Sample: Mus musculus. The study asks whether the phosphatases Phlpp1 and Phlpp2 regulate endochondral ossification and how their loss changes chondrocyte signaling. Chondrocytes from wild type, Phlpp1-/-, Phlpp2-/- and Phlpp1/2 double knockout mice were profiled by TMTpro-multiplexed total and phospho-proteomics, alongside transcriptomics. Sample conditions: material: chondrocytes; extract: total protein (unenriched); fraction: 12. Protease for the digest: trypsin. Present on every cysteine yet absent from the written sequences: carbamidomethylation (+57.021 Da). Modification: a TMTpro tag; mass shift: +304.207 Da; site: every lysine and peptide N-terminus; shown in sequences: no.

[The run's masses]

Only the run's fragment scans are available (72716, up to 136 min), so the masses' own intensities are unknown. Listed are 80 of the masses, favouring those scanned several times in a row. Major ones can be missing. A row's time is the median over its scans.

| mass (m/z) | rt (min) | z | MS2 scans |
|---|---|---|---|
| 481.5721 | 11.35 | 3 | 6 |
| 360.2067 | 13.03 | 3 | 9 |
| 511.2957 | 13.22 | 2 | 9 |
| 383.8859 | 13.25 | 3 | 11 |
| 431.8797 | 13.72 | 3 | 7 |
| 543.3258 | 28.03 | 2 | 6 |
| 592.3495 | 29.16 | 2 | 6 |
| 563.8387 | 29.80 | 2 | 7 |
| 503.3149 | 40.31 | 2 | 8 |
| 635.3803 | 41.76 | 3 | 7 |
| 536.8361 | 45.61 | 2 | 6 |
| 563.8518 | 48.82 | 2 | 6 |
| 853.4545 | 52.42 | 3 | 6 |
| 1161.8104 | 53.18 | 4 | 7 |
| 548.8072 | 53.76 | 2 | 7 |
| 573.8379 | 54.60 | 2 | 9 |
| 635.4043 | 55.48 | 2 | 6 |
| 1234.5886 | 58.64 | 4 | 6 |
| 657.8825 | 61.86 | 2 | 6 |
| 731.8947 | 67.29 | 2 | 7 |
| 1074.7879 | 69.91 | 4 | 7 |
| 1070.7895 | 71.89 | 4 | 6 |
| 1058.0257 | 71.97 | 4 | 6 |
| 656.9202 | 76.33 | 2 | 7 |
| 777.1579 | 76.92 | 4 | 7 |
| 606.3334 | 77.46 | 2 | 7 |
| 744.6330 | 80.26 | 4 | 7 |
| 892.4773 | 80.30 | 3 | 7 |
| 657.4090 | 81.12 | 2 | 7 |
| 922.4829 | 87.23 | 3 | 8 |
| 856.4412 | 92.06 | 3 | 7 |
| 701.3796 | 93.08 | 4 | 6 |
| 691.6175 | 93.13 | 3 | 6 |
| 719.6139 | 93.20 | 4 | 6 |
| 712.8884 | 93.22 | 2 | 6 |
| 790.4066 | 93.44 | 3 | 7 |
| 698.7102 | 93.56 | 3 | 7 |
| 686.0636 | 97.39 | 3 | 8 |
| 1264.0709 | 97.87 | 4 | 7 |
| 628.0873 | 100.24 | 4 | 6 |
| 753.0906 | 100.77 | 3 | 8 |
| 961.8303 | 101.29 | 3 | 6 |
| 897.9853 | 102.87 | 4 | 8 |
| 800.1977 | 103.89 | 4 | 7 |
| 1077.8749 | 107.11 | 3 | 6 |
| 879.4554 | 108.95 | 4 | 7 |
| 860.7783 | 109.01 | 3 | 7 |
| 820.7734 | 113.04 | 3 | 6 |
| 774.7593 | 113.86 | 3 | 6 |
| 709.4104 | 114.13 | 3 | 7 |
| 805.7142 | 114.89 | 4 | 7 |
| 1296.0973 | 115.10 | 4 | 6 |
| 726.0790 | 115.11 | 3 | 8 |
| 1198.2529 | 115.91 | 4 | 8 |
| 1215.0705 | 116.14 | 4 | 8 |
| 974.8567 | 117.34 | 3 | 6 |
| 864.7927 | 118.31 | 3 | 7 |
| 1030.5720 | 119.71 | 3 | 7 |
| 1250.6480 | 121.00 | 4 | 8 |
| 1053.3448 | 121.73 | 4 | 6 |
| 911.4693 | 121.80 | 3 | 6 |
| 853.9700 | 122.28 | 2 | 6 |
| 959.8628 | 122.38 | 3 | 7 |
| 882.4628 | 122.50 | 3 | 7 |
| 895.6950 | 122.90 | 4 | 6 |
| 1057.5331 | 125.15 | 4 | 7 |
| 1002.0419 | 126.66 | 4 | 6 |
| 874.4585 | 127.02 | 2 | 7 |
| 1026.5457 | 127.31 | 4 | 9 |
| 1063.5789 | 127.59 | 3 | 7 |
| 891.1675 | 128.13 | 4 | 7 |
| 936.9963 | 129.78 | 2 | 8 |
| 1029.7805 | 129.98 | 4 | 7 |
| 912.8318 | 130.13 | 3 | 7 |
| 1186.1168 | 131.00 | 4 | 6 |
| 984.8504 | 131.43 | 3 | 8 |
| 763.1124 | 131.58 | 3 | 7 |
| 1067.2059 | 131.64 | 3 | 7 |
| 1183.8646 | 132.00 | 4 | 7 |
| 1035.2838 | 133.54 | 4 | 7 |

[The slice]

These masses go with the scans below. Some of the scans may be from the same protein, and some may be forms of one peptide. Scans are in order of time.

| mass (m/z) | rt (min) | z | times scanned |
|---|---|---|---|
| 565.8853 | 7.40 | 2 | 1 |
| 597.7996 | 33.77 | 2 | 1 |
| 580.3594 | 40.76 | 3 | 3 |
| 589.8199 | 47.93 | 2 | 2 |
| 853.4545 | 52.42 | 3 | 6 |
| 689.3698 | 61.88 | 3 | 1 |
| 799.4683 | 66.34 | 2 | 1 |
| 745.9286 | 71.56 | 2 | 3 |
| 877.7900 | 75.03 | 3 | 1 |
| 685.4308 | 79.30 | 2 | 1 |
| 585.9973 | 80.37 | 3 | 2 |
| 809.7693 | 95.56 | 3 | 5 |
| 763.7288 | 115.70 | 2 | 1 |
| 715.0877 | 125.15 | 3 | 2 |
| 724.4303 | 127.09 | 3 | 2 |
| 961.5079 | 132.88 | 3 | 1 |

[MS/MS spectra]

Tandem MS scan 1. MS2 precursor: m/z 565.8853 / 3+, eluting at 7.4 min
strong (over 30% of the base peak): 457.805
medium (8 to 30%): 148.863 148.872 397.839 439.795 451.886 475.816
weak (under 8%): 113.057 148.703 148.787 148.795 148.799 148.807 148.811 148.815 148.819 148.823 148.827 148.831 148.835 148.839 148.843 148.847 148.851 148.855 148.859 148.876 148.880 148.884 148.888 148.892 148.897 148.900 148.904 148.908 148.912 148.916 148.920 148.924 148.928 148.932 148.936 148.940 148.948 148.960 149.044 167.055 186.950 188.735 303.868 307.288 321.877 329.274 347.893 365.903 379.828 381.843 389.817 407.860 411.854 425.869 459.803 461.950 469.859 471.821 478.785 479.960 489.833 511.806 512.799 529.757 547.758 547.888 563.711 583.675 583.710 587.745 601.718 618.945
Candidates, best first: unidentified

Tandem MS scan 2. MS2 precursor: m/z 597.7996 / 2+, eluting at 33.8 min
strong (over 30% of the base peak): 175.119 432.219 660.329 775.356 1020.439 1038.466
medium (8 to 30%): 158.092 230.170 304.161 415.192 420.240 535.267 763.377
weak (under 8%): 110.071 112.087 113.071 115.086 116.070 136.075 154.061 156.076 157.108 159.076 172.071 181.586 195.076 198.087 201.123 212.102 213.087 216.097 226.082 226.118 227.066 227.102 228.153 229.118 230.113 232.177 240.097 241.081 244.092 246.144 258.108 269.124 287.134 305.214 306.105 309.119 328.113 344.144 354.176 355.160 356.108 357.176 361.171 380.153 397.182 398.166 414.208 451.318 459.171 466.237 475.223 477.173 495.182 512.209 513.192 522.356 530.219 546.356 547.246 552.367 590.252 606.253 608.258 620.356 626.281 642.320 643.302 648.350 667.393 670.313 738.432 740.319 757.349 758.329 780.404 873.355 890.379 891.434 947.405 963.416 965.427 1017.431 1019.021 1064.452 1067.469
Candidates, best first:
* DDLDQER: confident, 99%
Protein: Nuclear speckle splicing regulatory protein 1 (Nsrp1, Q5NCR9)
Assigned peaks:
imm R-NH3	112.087
y1-H2O+	157.108
y1-NH3+	158.092
y1+	175.119
internal DL-CO	201.123
internal DQ-CO	216.097
internal DL	229.118
internal QE-CO	230.113
internal QE-H2O	240.097
internal DQ	244.092
internal QE	258.108
y2-NH3+	287.134
y2+	304.161
intact tag	305.214
internal DLD	344.144
internal LDQ	357.176
y3-H2O+	414.208
y3-NH3+	415.192
b1+	420.240
y3+	432.219
y4-NH3+	530.219
b2+	535.267
y4+	547.246
a3+	620.356
y5-H2O+	642.320
y5-NH3+	643.302
b3+	648.350
y5+	660.329
y6-H2O+	757.349
y6-NH3+	758.329
b4+	763.377
y6+	775.356
b5+	891.434

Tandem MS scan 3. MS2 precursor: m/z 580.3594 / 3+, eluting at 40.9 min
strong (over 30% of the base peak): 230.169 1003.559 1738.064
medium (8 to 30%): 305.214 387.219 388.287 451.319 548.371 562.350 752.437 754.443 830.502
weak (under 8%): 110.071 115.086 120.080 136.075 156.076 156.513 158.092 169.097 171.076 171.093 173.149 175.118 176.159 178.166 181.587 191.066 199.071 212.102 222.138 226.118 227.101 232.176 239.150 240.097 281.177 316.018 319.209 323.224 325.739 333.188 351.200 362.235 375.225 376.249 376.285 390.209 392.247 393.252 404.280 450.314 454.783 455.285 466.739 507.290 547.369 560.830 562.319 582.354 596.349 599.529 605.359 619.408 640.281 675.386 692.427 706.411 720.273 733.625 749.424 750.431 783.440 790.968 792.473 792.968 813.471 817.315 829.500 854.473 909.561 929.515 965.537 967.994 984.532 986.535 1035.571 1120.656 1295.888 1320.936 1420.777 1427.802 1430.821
Candidates, best first:
* GKDPNAPK: probable, 95%
Protein: FACT complex subunit SSRP1 (Ssrp1, Q08943)
Assigned peaks:
intact tag	305.214
b1+	362.235
y1+	451.319
b3++	455.285
y2+	548.371
b5++	560.830
b6++	596.349
y3+	619.408
y5-NH3+	813.471
y5+	830.502
b3+	909.561
b5+	1120.656

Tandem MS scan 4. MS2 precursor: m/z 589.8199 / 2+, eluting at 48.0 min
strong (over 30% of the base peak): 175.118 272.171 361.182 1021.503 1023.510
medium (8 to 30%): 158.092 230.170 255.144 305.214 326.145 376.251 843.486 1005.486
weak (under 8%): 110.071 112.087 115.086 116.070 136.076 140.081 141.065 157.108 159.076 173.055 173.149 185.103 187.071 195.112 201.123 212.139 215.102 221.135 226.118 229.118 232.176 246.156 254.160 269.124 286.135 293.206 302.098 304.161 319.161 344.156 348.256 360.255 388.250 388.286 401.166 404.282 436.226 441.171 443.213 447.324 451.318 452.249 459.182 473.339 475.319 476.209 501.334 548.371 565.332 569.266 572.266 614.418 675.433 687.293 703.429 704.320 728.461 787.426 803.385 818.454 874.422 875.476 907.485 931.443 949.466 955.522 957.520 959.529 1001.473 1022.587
Candidates, best first:
* AVDIDGER: confident, 99%
Protein: Ras-related protein Rab-33B (Rab33b, O35963)
Assigned peaks:
imm R-NH3	112.087
y1-H2O+	157.108
y1-NH3+	158.092
y1+	175.118
internal DGE	302.098
y2+	304.161
intact tag	305.214
y3-NH3+	344.156
a1+	348.256
y3+	361.182
b1+	376.251
internal DIDG	401.166
internal VDID	443.213
a2+	447.324
y4-NH3+	459.182
b2+	475.319
y4+	476.209
y5-NH3+	572.266
a4+	675.433
y6-NH3+	687.293
b4+	703.429
y6+	704.320
y7+	803.385
b5+	818.454
b6+	875.476

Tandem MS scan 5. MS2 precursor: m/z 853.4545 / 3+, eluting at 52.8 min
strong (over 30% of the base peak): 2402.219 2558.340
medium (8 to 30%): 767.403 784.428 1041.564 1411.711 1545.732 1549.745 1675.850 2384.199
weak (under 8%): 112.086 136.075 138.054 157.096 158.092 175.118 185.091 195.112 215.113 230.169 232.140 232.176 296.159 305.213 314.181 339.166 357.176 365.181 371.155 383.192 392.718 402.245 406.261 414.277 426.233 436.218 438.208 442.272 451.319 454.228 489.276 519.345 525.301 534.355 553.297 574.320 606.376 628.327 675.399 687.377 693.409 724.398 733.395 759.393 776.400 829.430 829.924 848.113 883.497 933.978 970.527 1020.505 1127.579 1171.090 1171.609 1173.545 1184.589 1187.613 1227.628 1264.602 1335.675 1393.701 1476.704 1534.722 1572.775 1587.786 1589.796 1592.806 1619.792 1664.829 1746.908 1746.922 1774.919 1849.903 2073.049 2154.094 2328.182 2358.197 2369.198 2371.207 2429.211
Candidates, best first:
* TLSSPSNRPSGEASVPPTSAVGR: confident, 99%
Protein: a variant or close relative of Ataxin-2-like protein (Atxn2l, Q7TQH0)
Assigned peaks:
imm R-NH3	112.086
y1-NH3+	158.092
y1+	175.118
y2-NH3+	215.113
y2+	232.140
internal PPT	296.159
intact tag	305.213
y3-NH3+	314.181
internal PTSA	357.176
internal PSGE	371.155
internal PPTS	383.192
y8++	392.718
y4+	402.245
b1+	406.261
internal PPTSA	454.228
y5+	489.276
b2+	519.345
internal PPTSAV	553.297
b8++	574.320
b3+	606.376
b4-H2O+	675.399
y7+	687.377
b4+	693.409
b12++	759.393
y8-NH3+	767.403
y8+	784.428
b14-H2O++	829.430
b14-H2O++ 13C	829.924
y9+	883.497
y10+	970.527
y21++	1020.505
y11+	1041.564
y13+	1227.628
y15-H2O+	1393.701
y15+	1411.711
y17-NH3+	1664.829
b14+	1675.850
a15+	1746.922
b15+	1774.919
precursor+	2558.340

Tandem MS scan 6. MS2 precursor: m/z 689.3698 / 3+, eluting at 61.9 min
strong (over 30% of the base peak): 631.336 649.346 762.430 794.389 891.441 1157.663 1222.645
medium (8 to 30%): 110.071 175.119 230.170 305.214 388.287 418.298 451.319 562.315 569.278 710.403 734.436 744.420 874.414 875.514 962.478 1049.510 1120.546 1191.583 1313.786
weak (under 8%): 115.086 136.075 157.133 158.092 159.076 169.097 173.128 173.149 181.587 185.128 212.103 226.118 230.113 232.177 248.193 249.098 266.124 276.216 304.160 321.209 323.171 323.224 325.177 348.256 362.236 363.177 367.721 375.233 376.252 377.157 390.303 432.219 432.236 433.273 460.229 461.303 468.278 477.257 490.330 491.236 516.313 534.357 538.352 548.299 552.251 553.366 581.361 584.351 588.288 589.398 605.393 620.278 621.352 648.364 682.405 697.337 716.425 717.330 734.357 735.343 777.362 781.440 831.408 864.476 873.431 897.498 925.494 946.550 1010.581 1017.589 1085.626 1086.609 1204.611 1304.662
Candidates, best first:
* GAESILAASAPPQHQER: confident, 99%
Protein: Ataxin-2-like protein (Atxn2l, Q7TQH0)
Assigned peaks:
imm H	110.071
internal LA-CO	157.133
y1-NH3+	158.092
internal AS	159.076
internal AP	169.097
y1+	175.119
internal LA	185.128
internal AAS-H2O	212.103
internal PQ	226.118
internal AAS	230.113
internal QH	266.124
y2+	304.160
intact tag	305.214
internal PPQ	323.171
b1+	362.236
internal PQH	363.177
y3+	432.219
b2+	433.273
internal PPQH	460.229
internal PQHQ	491.236
y4-NH3+	552.251
b3+	562.315
y4+	569.278
internal PPQHQ	588.288
internal PQHQE	620.278
a4+	621.352
b4-H2O+	631.336
b4+	649.346
y5+	697.337
internal PPQHQE	717.330
a5+	734.436
b5-H2O+	744.420
b5+	762.430
y6-NH3+	777.362
y6+	794.389
y7-H2O+	873.431
y7-NH3+	874.414
b6+	875.514
y7+	891.441
b7+	946.550
y8+	962.478
b8+	1017.589
y9+	1049.510
b9-H2O+	1086.609
y10+	1120.546
y11+	1191.583
y12+	1304.662

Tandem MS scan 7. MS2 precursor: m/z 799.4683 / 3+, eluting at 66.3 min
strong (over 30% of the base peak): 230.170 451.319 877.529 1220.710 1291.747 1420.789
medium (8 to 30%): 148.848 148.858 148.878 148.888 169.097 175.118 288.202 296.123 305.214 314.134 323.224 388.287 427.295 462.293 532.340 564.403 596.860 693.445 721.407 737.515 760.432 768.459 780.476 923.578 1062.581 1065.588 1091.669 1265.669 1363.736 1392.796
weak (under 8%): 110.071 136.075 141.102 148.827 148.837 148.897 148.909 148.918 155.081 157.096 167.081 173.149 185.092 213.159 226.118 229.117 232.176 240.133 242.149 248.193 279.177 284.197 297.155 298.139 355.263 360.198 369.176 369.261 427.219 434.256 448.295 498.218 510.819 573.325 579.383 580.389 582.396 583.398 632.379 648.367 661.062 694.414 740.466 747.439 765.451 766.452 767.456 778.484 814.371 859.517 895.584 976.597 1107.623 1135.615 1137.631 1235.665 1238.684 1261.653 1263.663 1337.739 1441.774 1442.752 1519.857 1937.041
Candidates, best first:
* KGEPAEAEVPSEIK: confident, 99%
Protein: FK506-binding protein 15 (Fkbp15, Q6P9Q6)
Assigned peaks:
internal PA-CO	141.102
internal PS-CO	157.096
internal PS-H2O	167.081
internal PA	169.097
internal PS	185.092
internal EV	229.117
internal PSE-H2O	296.123
internal EPA	298.139
intact tag	305.214
internal PSE	314.134
internal PAEA	369.176
b1++	369.261
internal PSEI	427.219
y1+	451.319
b3++	462.293
internal PAEAE	498.218
b4++	510.819
y2+	564.403
y3+	693.445
b1+	737.515
b9++	760.432
y4+	780.476
y5-H2O+	859.517
y5+	877.529
a3+	895.584
b3+	923.578
y6+	976.597
b5+	1091.669
b6+	1220.710
b7+	1291.747
a8+	1392.796
b8+	1420.789
b9+	1519.857

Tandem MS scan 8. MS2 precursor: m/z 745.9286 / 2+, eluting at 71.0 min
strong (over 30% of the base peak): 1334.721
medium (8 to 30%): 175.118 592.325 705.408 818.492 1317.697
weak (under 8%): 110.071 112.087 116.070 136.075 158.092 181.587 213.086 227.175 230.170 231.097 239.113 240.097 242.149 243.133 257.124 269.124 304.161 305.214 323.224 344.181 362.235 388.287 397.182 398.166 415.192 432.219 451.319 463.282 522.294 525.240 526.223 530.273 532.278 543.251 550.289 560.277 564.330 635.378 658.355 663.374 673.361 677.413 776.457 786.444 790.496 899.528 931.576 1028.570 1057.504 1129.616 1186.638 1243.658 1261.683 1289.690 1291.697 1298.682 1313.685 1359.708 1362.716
Candidates, best first:
* GTELLLQQER: confident, 99%
Protein: Leucyl-cystinyl aminopeptidase (Lnpep, Q8C129)
Assigned peaks:
imm R-NH3	112.087
y1-NH3+	158.092
y1+	175.118
y2+	304.161
intact tag	305.214
internal TEL	344.181
b1+	362.235
y3-NH3+	415.192
y3+	432.219
b2+	463.282
y4-NH3+	543.251
y4+	560.277
a3+	564.330
b3+	592.325
y5+	673.361
a4+	677.413
b4+	705.408
y6+	786.444
a5+	790.496
b5+	818.492
y7+	899.528
b6+	931.576
y8+	1028.570
y9+	1129.616

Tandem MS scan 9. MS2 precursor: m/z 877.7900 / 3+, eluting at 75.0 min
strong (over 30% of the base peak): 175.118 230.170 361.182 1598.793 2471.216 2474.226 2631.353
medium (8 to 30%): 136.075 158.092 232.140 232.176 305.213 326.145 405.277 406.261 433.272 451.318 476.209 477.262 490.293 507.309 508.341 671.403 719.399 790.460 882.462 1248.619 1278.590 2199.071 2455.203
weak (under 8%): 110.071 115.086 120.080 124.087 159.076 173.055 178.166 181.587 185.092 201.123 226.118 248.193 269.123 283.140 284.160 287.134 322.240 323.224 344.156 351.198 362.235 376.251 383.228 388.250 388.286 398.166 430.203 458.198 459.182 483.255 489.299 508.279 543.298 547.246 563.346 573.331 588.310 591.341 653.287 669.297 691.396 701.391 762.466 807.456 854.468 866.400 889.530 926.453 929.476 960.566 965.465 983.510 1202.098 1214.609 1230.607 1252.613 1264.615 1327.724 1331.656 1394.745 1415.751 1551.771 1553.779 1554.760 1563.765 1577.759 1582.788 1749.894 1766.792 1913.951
Candidates, best first:
* QGTQYTFSSIEREEYGK: confident, 99%
Protein: FACT complex subunit SSRP1 (Ssrp1, Q08943)
Assigned peaks:
imm F	120.080
imm Y	136.075
intact tag	305.213
a1+	405.277
b1+	433.272
y1+	451.318
b2+	490.293
y2+	508.341
y6++	543.298
a3+	563.346
b3-H2O+	573.331
b3+	591.341
y3+	671.403
b4-H2O+	701.391
b4+	719.399
a5+	854.468
b5+	882.462
b6+	983.510
y8+	1327.724
y12+	1749.894
y16+	2199.071
precursor+	2631.353

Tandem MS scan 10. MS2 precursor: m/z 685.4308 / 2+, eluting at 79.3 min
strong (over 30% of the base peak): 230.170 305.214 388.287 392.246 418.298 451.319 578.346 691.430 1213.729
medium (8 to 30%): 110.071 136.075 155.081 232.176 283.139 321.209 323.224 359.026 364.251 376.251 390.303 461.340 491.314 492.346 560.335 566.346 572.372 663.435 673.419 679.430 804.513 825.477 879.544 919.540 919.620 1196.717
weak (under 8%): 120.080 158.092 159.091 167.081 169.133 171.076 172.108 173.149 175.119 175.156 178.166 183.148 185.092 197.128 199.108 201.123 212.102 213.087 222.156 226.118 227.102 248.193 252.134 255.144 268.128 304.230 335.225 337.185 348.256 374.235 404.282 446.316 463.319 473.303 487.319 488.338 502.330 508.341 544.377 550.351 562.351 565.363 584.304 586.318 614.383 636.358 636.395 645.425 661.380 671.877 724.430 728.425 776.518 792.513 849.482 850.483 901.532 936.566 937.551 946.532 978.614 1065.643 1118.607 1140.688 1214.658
Candidates, best first:
* SVSLLDK: confident, 99%
Protein: Leucyl-cystinyl aminopeptidase (Lnpep, Q8C129) (or a close relative)
Assigned peaks:
intact tag	305.214
a1+	364.251
b1+	392.246
y1+	451.319
a2+	463.319
b2-H2O+	473.303
b2+	491.314
a3+	550.351
b3-H2O+	560.335
y2+	566.346
b3+	578.346
a4+	663.435
b4-H2O+	673.419
y3+	679.430
b4+	691.430
a5+	776.518
y4+	792.513
b5+	804.513
y5+	879.544
b6-H2O+	901.532
b6+	919.540
y6+	978.614

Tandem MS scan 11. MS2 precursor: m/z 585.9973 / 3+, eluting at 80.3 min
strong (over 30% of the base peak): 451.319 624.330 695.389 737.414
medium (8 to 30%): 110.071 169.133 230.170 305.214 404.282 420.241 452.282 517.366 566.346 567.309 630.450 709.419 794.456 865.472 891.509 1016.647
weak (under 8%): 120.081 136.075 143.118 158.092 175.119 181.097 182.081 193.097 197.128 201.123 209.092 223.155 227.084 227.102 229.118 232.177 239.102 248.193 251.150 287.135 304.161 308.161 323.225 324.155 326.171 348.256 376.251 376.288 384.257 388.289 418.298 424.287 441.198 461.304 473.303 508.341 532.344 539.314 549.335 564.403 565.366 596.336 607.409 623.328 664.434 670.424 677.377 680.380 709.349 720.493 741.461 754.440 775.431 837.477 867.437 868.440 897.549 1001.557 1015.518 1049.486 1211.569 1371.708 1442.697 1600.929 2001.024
Candidates, best first:
* DFGIQPVEDK: confident, 99%
Protein: Ataxin-7-like protein 3B (Atxn7l3b, Q3UD01)
Assigned peaks:
imm F	120.081
internal PV-CO	169.133
internal PV	197.128
internal VE-CO	201.123
internal VE	229.118
intact tag	305.214
internal PVE-H2O	308.161
internal PVE	326.171
b1+	420.241
internal PVED	441.198
y1+	451.319
a2+	539.314
y2+	566.346
b2+	567.309
a3+	596.336
b3+	624.330
y3-H2O+	677.377
y3+	695.389
a4+	709.419
b4+	737.414
y4+	794.456
a5+	837.477
b5+	865.472
y5+	891.509
y6-H2O+	1001.557

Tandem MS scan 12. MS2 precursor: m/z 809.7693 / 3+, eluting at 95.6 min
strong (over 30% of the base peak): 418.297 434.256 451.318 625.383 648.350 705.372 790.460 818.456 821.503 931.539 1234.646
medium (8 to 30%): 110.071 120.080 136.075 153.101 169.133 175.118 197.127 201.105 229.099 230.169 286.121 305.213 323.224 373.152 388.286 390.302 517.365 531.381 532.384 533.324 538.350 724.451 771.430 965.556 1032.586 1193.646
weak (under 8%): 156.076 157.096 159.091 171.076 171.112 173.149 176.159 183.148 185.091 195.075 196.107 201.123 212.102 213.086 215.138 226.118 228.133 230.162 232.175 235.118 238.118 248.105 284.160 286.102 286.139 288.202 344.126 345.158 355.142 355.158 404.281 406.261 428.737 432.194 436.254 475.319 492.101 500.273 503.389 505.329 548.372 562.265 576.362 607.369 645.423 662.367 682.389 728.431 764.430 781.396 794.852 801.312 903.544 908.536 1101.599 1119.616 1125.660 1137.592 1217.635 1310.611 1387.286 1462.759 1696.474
Candidates, best first:
* EVDGLLTSDPMGSPVSSK: confident, 99%
Protein: Ataxin-2-like protein (Atxn2l, Q7TQH0)
Assigned peaks:
internal SP-CO	157.096
internal PV-CO	169.133
internal GL	171.112
internal SP	185.091
internal PV	197.127
internal PM-CO	201.105
internal DP	213.086
internal LT	215.138
internal PM	229.099
internal SPV	284.160
internal PMG	286.121
internal DGL	286.139
intact tag	305.213
internal DPM	344.126
internal PMGS	373.152
a1+	406.261
b1+	434.256
y1+	451.318
a2+	505.329
b2+	533.324
y2+	538.350
y3-H2O+	607.369
y3+	625.383
b3+	648.350
b4+	705.372
y4+	724.451
a5+	790.460
b5+	818.456
y5+	821.503
a6+	903.544
y6+	908.536
b6+	931.539
y7+	965.556
b7+	1032.586
b8-H2O+	1101.599
b8+	1119.616
y9+	1193.646
b9+	1234.646

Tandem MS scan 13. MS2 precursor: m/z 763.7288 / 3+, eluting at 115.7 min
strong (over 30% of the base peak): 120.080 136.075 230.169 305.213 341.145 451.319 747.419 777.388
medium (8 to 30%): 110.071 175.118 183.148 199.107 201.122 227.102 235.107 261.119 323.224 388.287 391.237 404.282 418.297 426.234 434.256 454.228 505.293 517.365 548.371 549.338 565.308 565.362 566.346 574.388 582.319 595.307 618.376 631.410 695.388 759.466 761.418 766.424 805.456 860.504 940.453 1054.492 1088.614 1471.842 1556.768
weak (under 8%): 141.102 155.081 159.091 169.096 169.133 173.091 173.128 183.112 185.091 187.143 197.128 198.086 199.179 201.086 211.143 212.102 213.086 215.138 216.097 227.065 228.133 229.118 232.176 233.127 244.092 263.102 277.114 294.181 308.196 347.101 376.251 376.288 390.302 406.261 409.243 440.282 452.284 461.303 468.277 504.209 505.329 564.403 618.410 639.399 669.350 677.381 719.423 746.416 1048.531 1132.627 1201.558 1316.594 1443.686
Candidates, best first:
* EALELLDFNYPDQYVR: confident, 99%
Protein: Phosphatidylinositol 4,5-bisphosphate 3-kinase catalytic subunit beta isoform (Pik3cb, Q8BTI9)
Assigned peaks:
imm F	120.080
imm Y	136.075
y1+	175.118
intact tag	305.213
internal PDQ	341.145
a1+	406.261
b1+	434.256
internal YPDQ	504.209
b2+	505.293
y4+	565.308
b3+	618.376
a4+	719.423
b4+	747.419
y6+	777.388
b5+	860.504
y7+	940.453
y8+	1054.492
b7+	1088.614
y9+	1201.558
y10+	1316.594

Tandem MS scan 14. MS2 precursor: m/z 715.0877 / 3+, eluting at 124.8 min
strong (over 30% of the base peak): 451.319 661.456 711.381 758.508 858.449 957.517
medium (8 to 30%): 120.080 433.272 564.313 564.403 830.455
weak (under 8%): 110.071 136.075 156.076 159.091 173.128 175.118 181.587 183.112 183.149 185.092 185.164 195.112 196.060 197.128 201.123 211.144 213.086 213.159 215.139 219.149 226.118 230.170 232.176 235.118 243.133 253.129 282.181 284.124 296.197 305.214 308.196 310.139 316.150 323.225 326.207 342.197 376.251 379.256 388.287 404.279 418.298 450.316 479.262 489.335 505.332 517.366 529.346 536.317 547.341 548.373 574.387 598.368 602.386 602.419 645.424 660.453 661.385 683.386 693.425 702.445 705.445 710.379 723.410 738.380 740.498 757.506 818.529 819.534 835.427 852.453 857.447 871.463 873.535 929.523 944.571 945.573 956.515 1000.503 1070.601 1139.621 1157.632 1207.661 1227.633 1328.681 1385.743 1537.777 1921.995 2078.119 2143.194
Candidates, best first:
* QMFFVISLDPPIK: confident, 99%
Protein: FACT complex subunit SSRP1 (Ssrp1, Q08943)
Assigned peaks:
imm F	120.080
internal IS-CO	173.128
internal IS-H2O	183.112
internal PI-CO	183.149
internal DP-CO	185.092
internal VI-CO	185.164
internal PP	195.112
internal IS	201.123
internal PI	211.144
internal DP	213.086
internal VI	213.159
intact tag	305.214
internal PPI	308.196
internal DPP	310.139
internal SLD	316.150
b1+	433.272
y1+	451.319
a2+	536.317
b2+	564.313
y2+	564.403
y3+	661.456
a3+	683.386
b3+	711.381
y4-H2O+	740.498
y4+	758.508
a4+	830.455
b4+	858.449
y5+	873.535
a5+	929.523
b5+	957.517
b6+	1070.601
b7-H2O+	1139.621
b7+	1157.632
b9+	1385.743

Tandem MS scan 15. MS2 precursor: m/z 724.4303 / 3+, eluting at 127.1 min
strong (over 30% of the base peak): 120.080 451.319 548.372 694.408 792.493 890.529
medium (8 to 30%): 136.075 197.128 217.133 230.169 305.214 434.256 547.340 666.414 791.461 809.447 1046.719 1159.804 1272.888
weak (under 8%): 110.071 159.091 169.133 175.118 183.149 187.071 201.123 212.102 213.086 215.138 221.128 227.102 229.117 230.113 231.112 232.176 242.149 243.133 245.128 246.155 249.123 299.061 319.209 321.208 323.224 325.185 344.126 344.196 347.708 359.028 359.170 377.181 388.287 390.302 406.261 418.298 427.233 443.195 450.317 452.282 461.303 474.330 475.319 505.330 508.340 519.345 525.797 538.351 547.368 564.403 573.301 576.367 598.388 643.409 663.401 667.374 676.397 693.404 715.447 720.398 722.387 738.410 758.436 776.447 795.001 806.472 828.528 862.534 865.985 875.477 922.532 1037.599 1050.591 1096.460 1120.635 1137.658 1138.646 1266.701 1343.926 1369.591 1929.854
Candidates, best first:
* ELFPVFTQLPFPK: confident, 99%
Protein: Bombesin receptor-activated protein C6orf89 homolog (Q99KU6)
Assigned peaks:
imm F	120.080
internal PV-CO	169.133
internal PV	197.128
internal TQ-H2O	212.102
internal FP-CO	217.133
internal FT-CO	221.128
internal TQ	230.113
internal FT-H2O	231.112
internal QL	242.149
internal FP	245.128
internal FT	249.123
intact tag	305.214
internal FPV	344.196
internal FTQ-H2O	359.170
internal FTQ	377.181
a1+	406.261
b1+	434.256
y1+	451.319
a2+	519.345
b2+	547.340
y2+	548.372
internal PVFTQ	573.301
a3+	666.414
b3-H2O+	676.397
b3+	694.408
b4+	791.461
y4+	792.493
a5+	862.534
b5+	890.529
b6+	1037.599
b7-H2O+	1120.635
b7+	1138.646
b8+	1266.701

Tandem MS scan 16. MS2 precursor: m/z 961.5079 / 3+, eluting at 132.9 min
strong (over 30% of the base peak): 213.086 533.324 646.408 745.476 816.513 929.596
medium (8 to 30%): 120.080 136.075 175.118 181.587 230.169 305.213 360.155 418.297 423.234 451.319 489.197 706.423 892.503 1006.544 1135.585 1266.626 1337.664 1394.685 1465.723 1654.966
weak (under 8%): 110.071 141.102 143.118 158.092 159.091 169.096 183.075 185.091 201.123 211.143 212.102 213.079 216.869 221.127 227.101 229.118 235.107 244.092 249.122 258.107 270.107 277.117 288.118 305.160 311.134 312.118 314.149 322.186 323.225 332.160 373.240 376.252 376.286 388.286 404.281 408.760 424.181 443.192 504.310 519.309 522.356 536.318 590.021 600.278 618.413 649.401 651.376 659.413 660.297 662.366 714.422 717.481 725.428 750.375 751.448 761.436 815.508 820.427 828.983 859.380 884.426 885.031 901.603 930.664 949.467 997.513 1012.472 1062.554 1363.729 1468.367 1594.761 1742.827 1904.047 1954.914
Candidates, best first:
* LDLVAIPDFEAGAMENWGLLTFR: confident, 99%
Protein: Leucyl-cystinyl aminopeptidase (Lnpep, Q8C129)
Assigned peaks:
imm F	120.080
y1-NH3+	158.092
imm W	159.091
y1+	175.118
internal PD-CO	185.091
internal DL-CO	201.123
internal IP	211.143
internal PD	213.086
internal TF-CO	221.127
internal DL	229.118
internal EN	244.092
internal TF	249.122
internal EAG	258.107
internal FE	277.117
y2-NH3+	305.160
intact tag	305.213
y2+	322.186
internal PDF	360.155
b1+	418.297
y3+	423.234
internal PDFE	489.197
b2+	533.324
y4+	536.318
a3+	618.413
b3+	646.408
y5+	649.401
y6+	706.423
a4+	717.481
b4+	745.476
b5+	816.513
y7+	892.503
a6+	901.603
b6+	929.596
y8+	1006.544
y9+	1135.585
y10+	1266.626
y11+	1337.664
y12+	1394.685
y13+	1465.723
y14+	1594.761

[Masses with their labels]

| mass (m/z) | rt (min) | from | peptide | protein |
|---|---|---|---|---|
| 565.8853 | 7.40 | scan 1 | unassigned | - |
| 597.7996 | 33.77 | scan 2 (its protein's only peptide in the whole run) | DDLDQER | Nsrp1 (rests on one peptide) |
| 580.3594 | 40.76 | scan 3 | GKDPNAPK | Ssrp1 |
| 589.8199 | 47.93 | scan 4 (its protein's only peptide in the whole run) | AVDIDGER | Rab33b (rests on one peptide) |
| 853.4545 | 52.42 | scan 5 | TLSSPSNRPSGEASVPPTSAVGR | a variant or close relative of Atxn2l |
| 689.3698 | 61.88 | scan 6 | GAESILAASAPPQHQER | Atxn2l |
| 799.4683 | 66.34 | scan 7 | KGEPAEAEVPSEIK | Fkbp15 |
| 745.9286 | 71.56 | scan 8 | GTELLLQQER | Lnpep |
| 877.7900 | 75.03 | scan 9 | QGTQYTFSSIEREEYGK | Ssrp1 |
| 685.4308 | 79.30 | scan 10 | SVSLLDK | Lnpep (or a close relative) |
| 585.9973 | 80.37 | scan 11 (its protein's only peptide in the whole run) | DFGIQPVEDK | Atxn7l3b (rests on one peptide) |
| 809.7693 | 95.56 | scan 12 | EVDGLLTSDPMGSPVSSK | Atxn2l |
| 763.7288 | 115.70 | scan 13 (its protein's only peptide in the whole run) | EALELLDFNYPDQYVR | Pik3cb (rests on one peptide) |
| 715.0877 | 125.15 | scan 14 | QMFFVISLDPPIK | Ssrp1 |
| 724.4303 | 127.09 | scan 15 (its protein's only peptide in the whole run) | ELFPVFTQLPFPK | Bombesin receptor-activated protein C6orf89 homolog (Q99KU6) (rests on one peptide) |
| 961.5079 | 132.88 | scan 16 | LDLVAIPDFEAGAMENWGLLTFR | Lnpep |

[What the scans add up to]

- Scans 3, 9 and 14: 3 peptides of FACT complex subunit SSRP1 (Ssrp1, Q08943). These scans cover residues 252-264, 397-413 and 541-548 of its 708 residues.
- Scans 5, 6 and 12: 3 peptides of Ataxin-2-like protein (Atxn2l, Q7TQH0) or of its close relatives.
- Scans 8, 10 and 16: 3 peptides of Leucyl-cystinyl aminopeptidase (Lnpep, Q8C129). These scans cover residues 417-439, 625-634 and 670-676 of its 1025 residues. 1 of the peptides could also come from a close relative.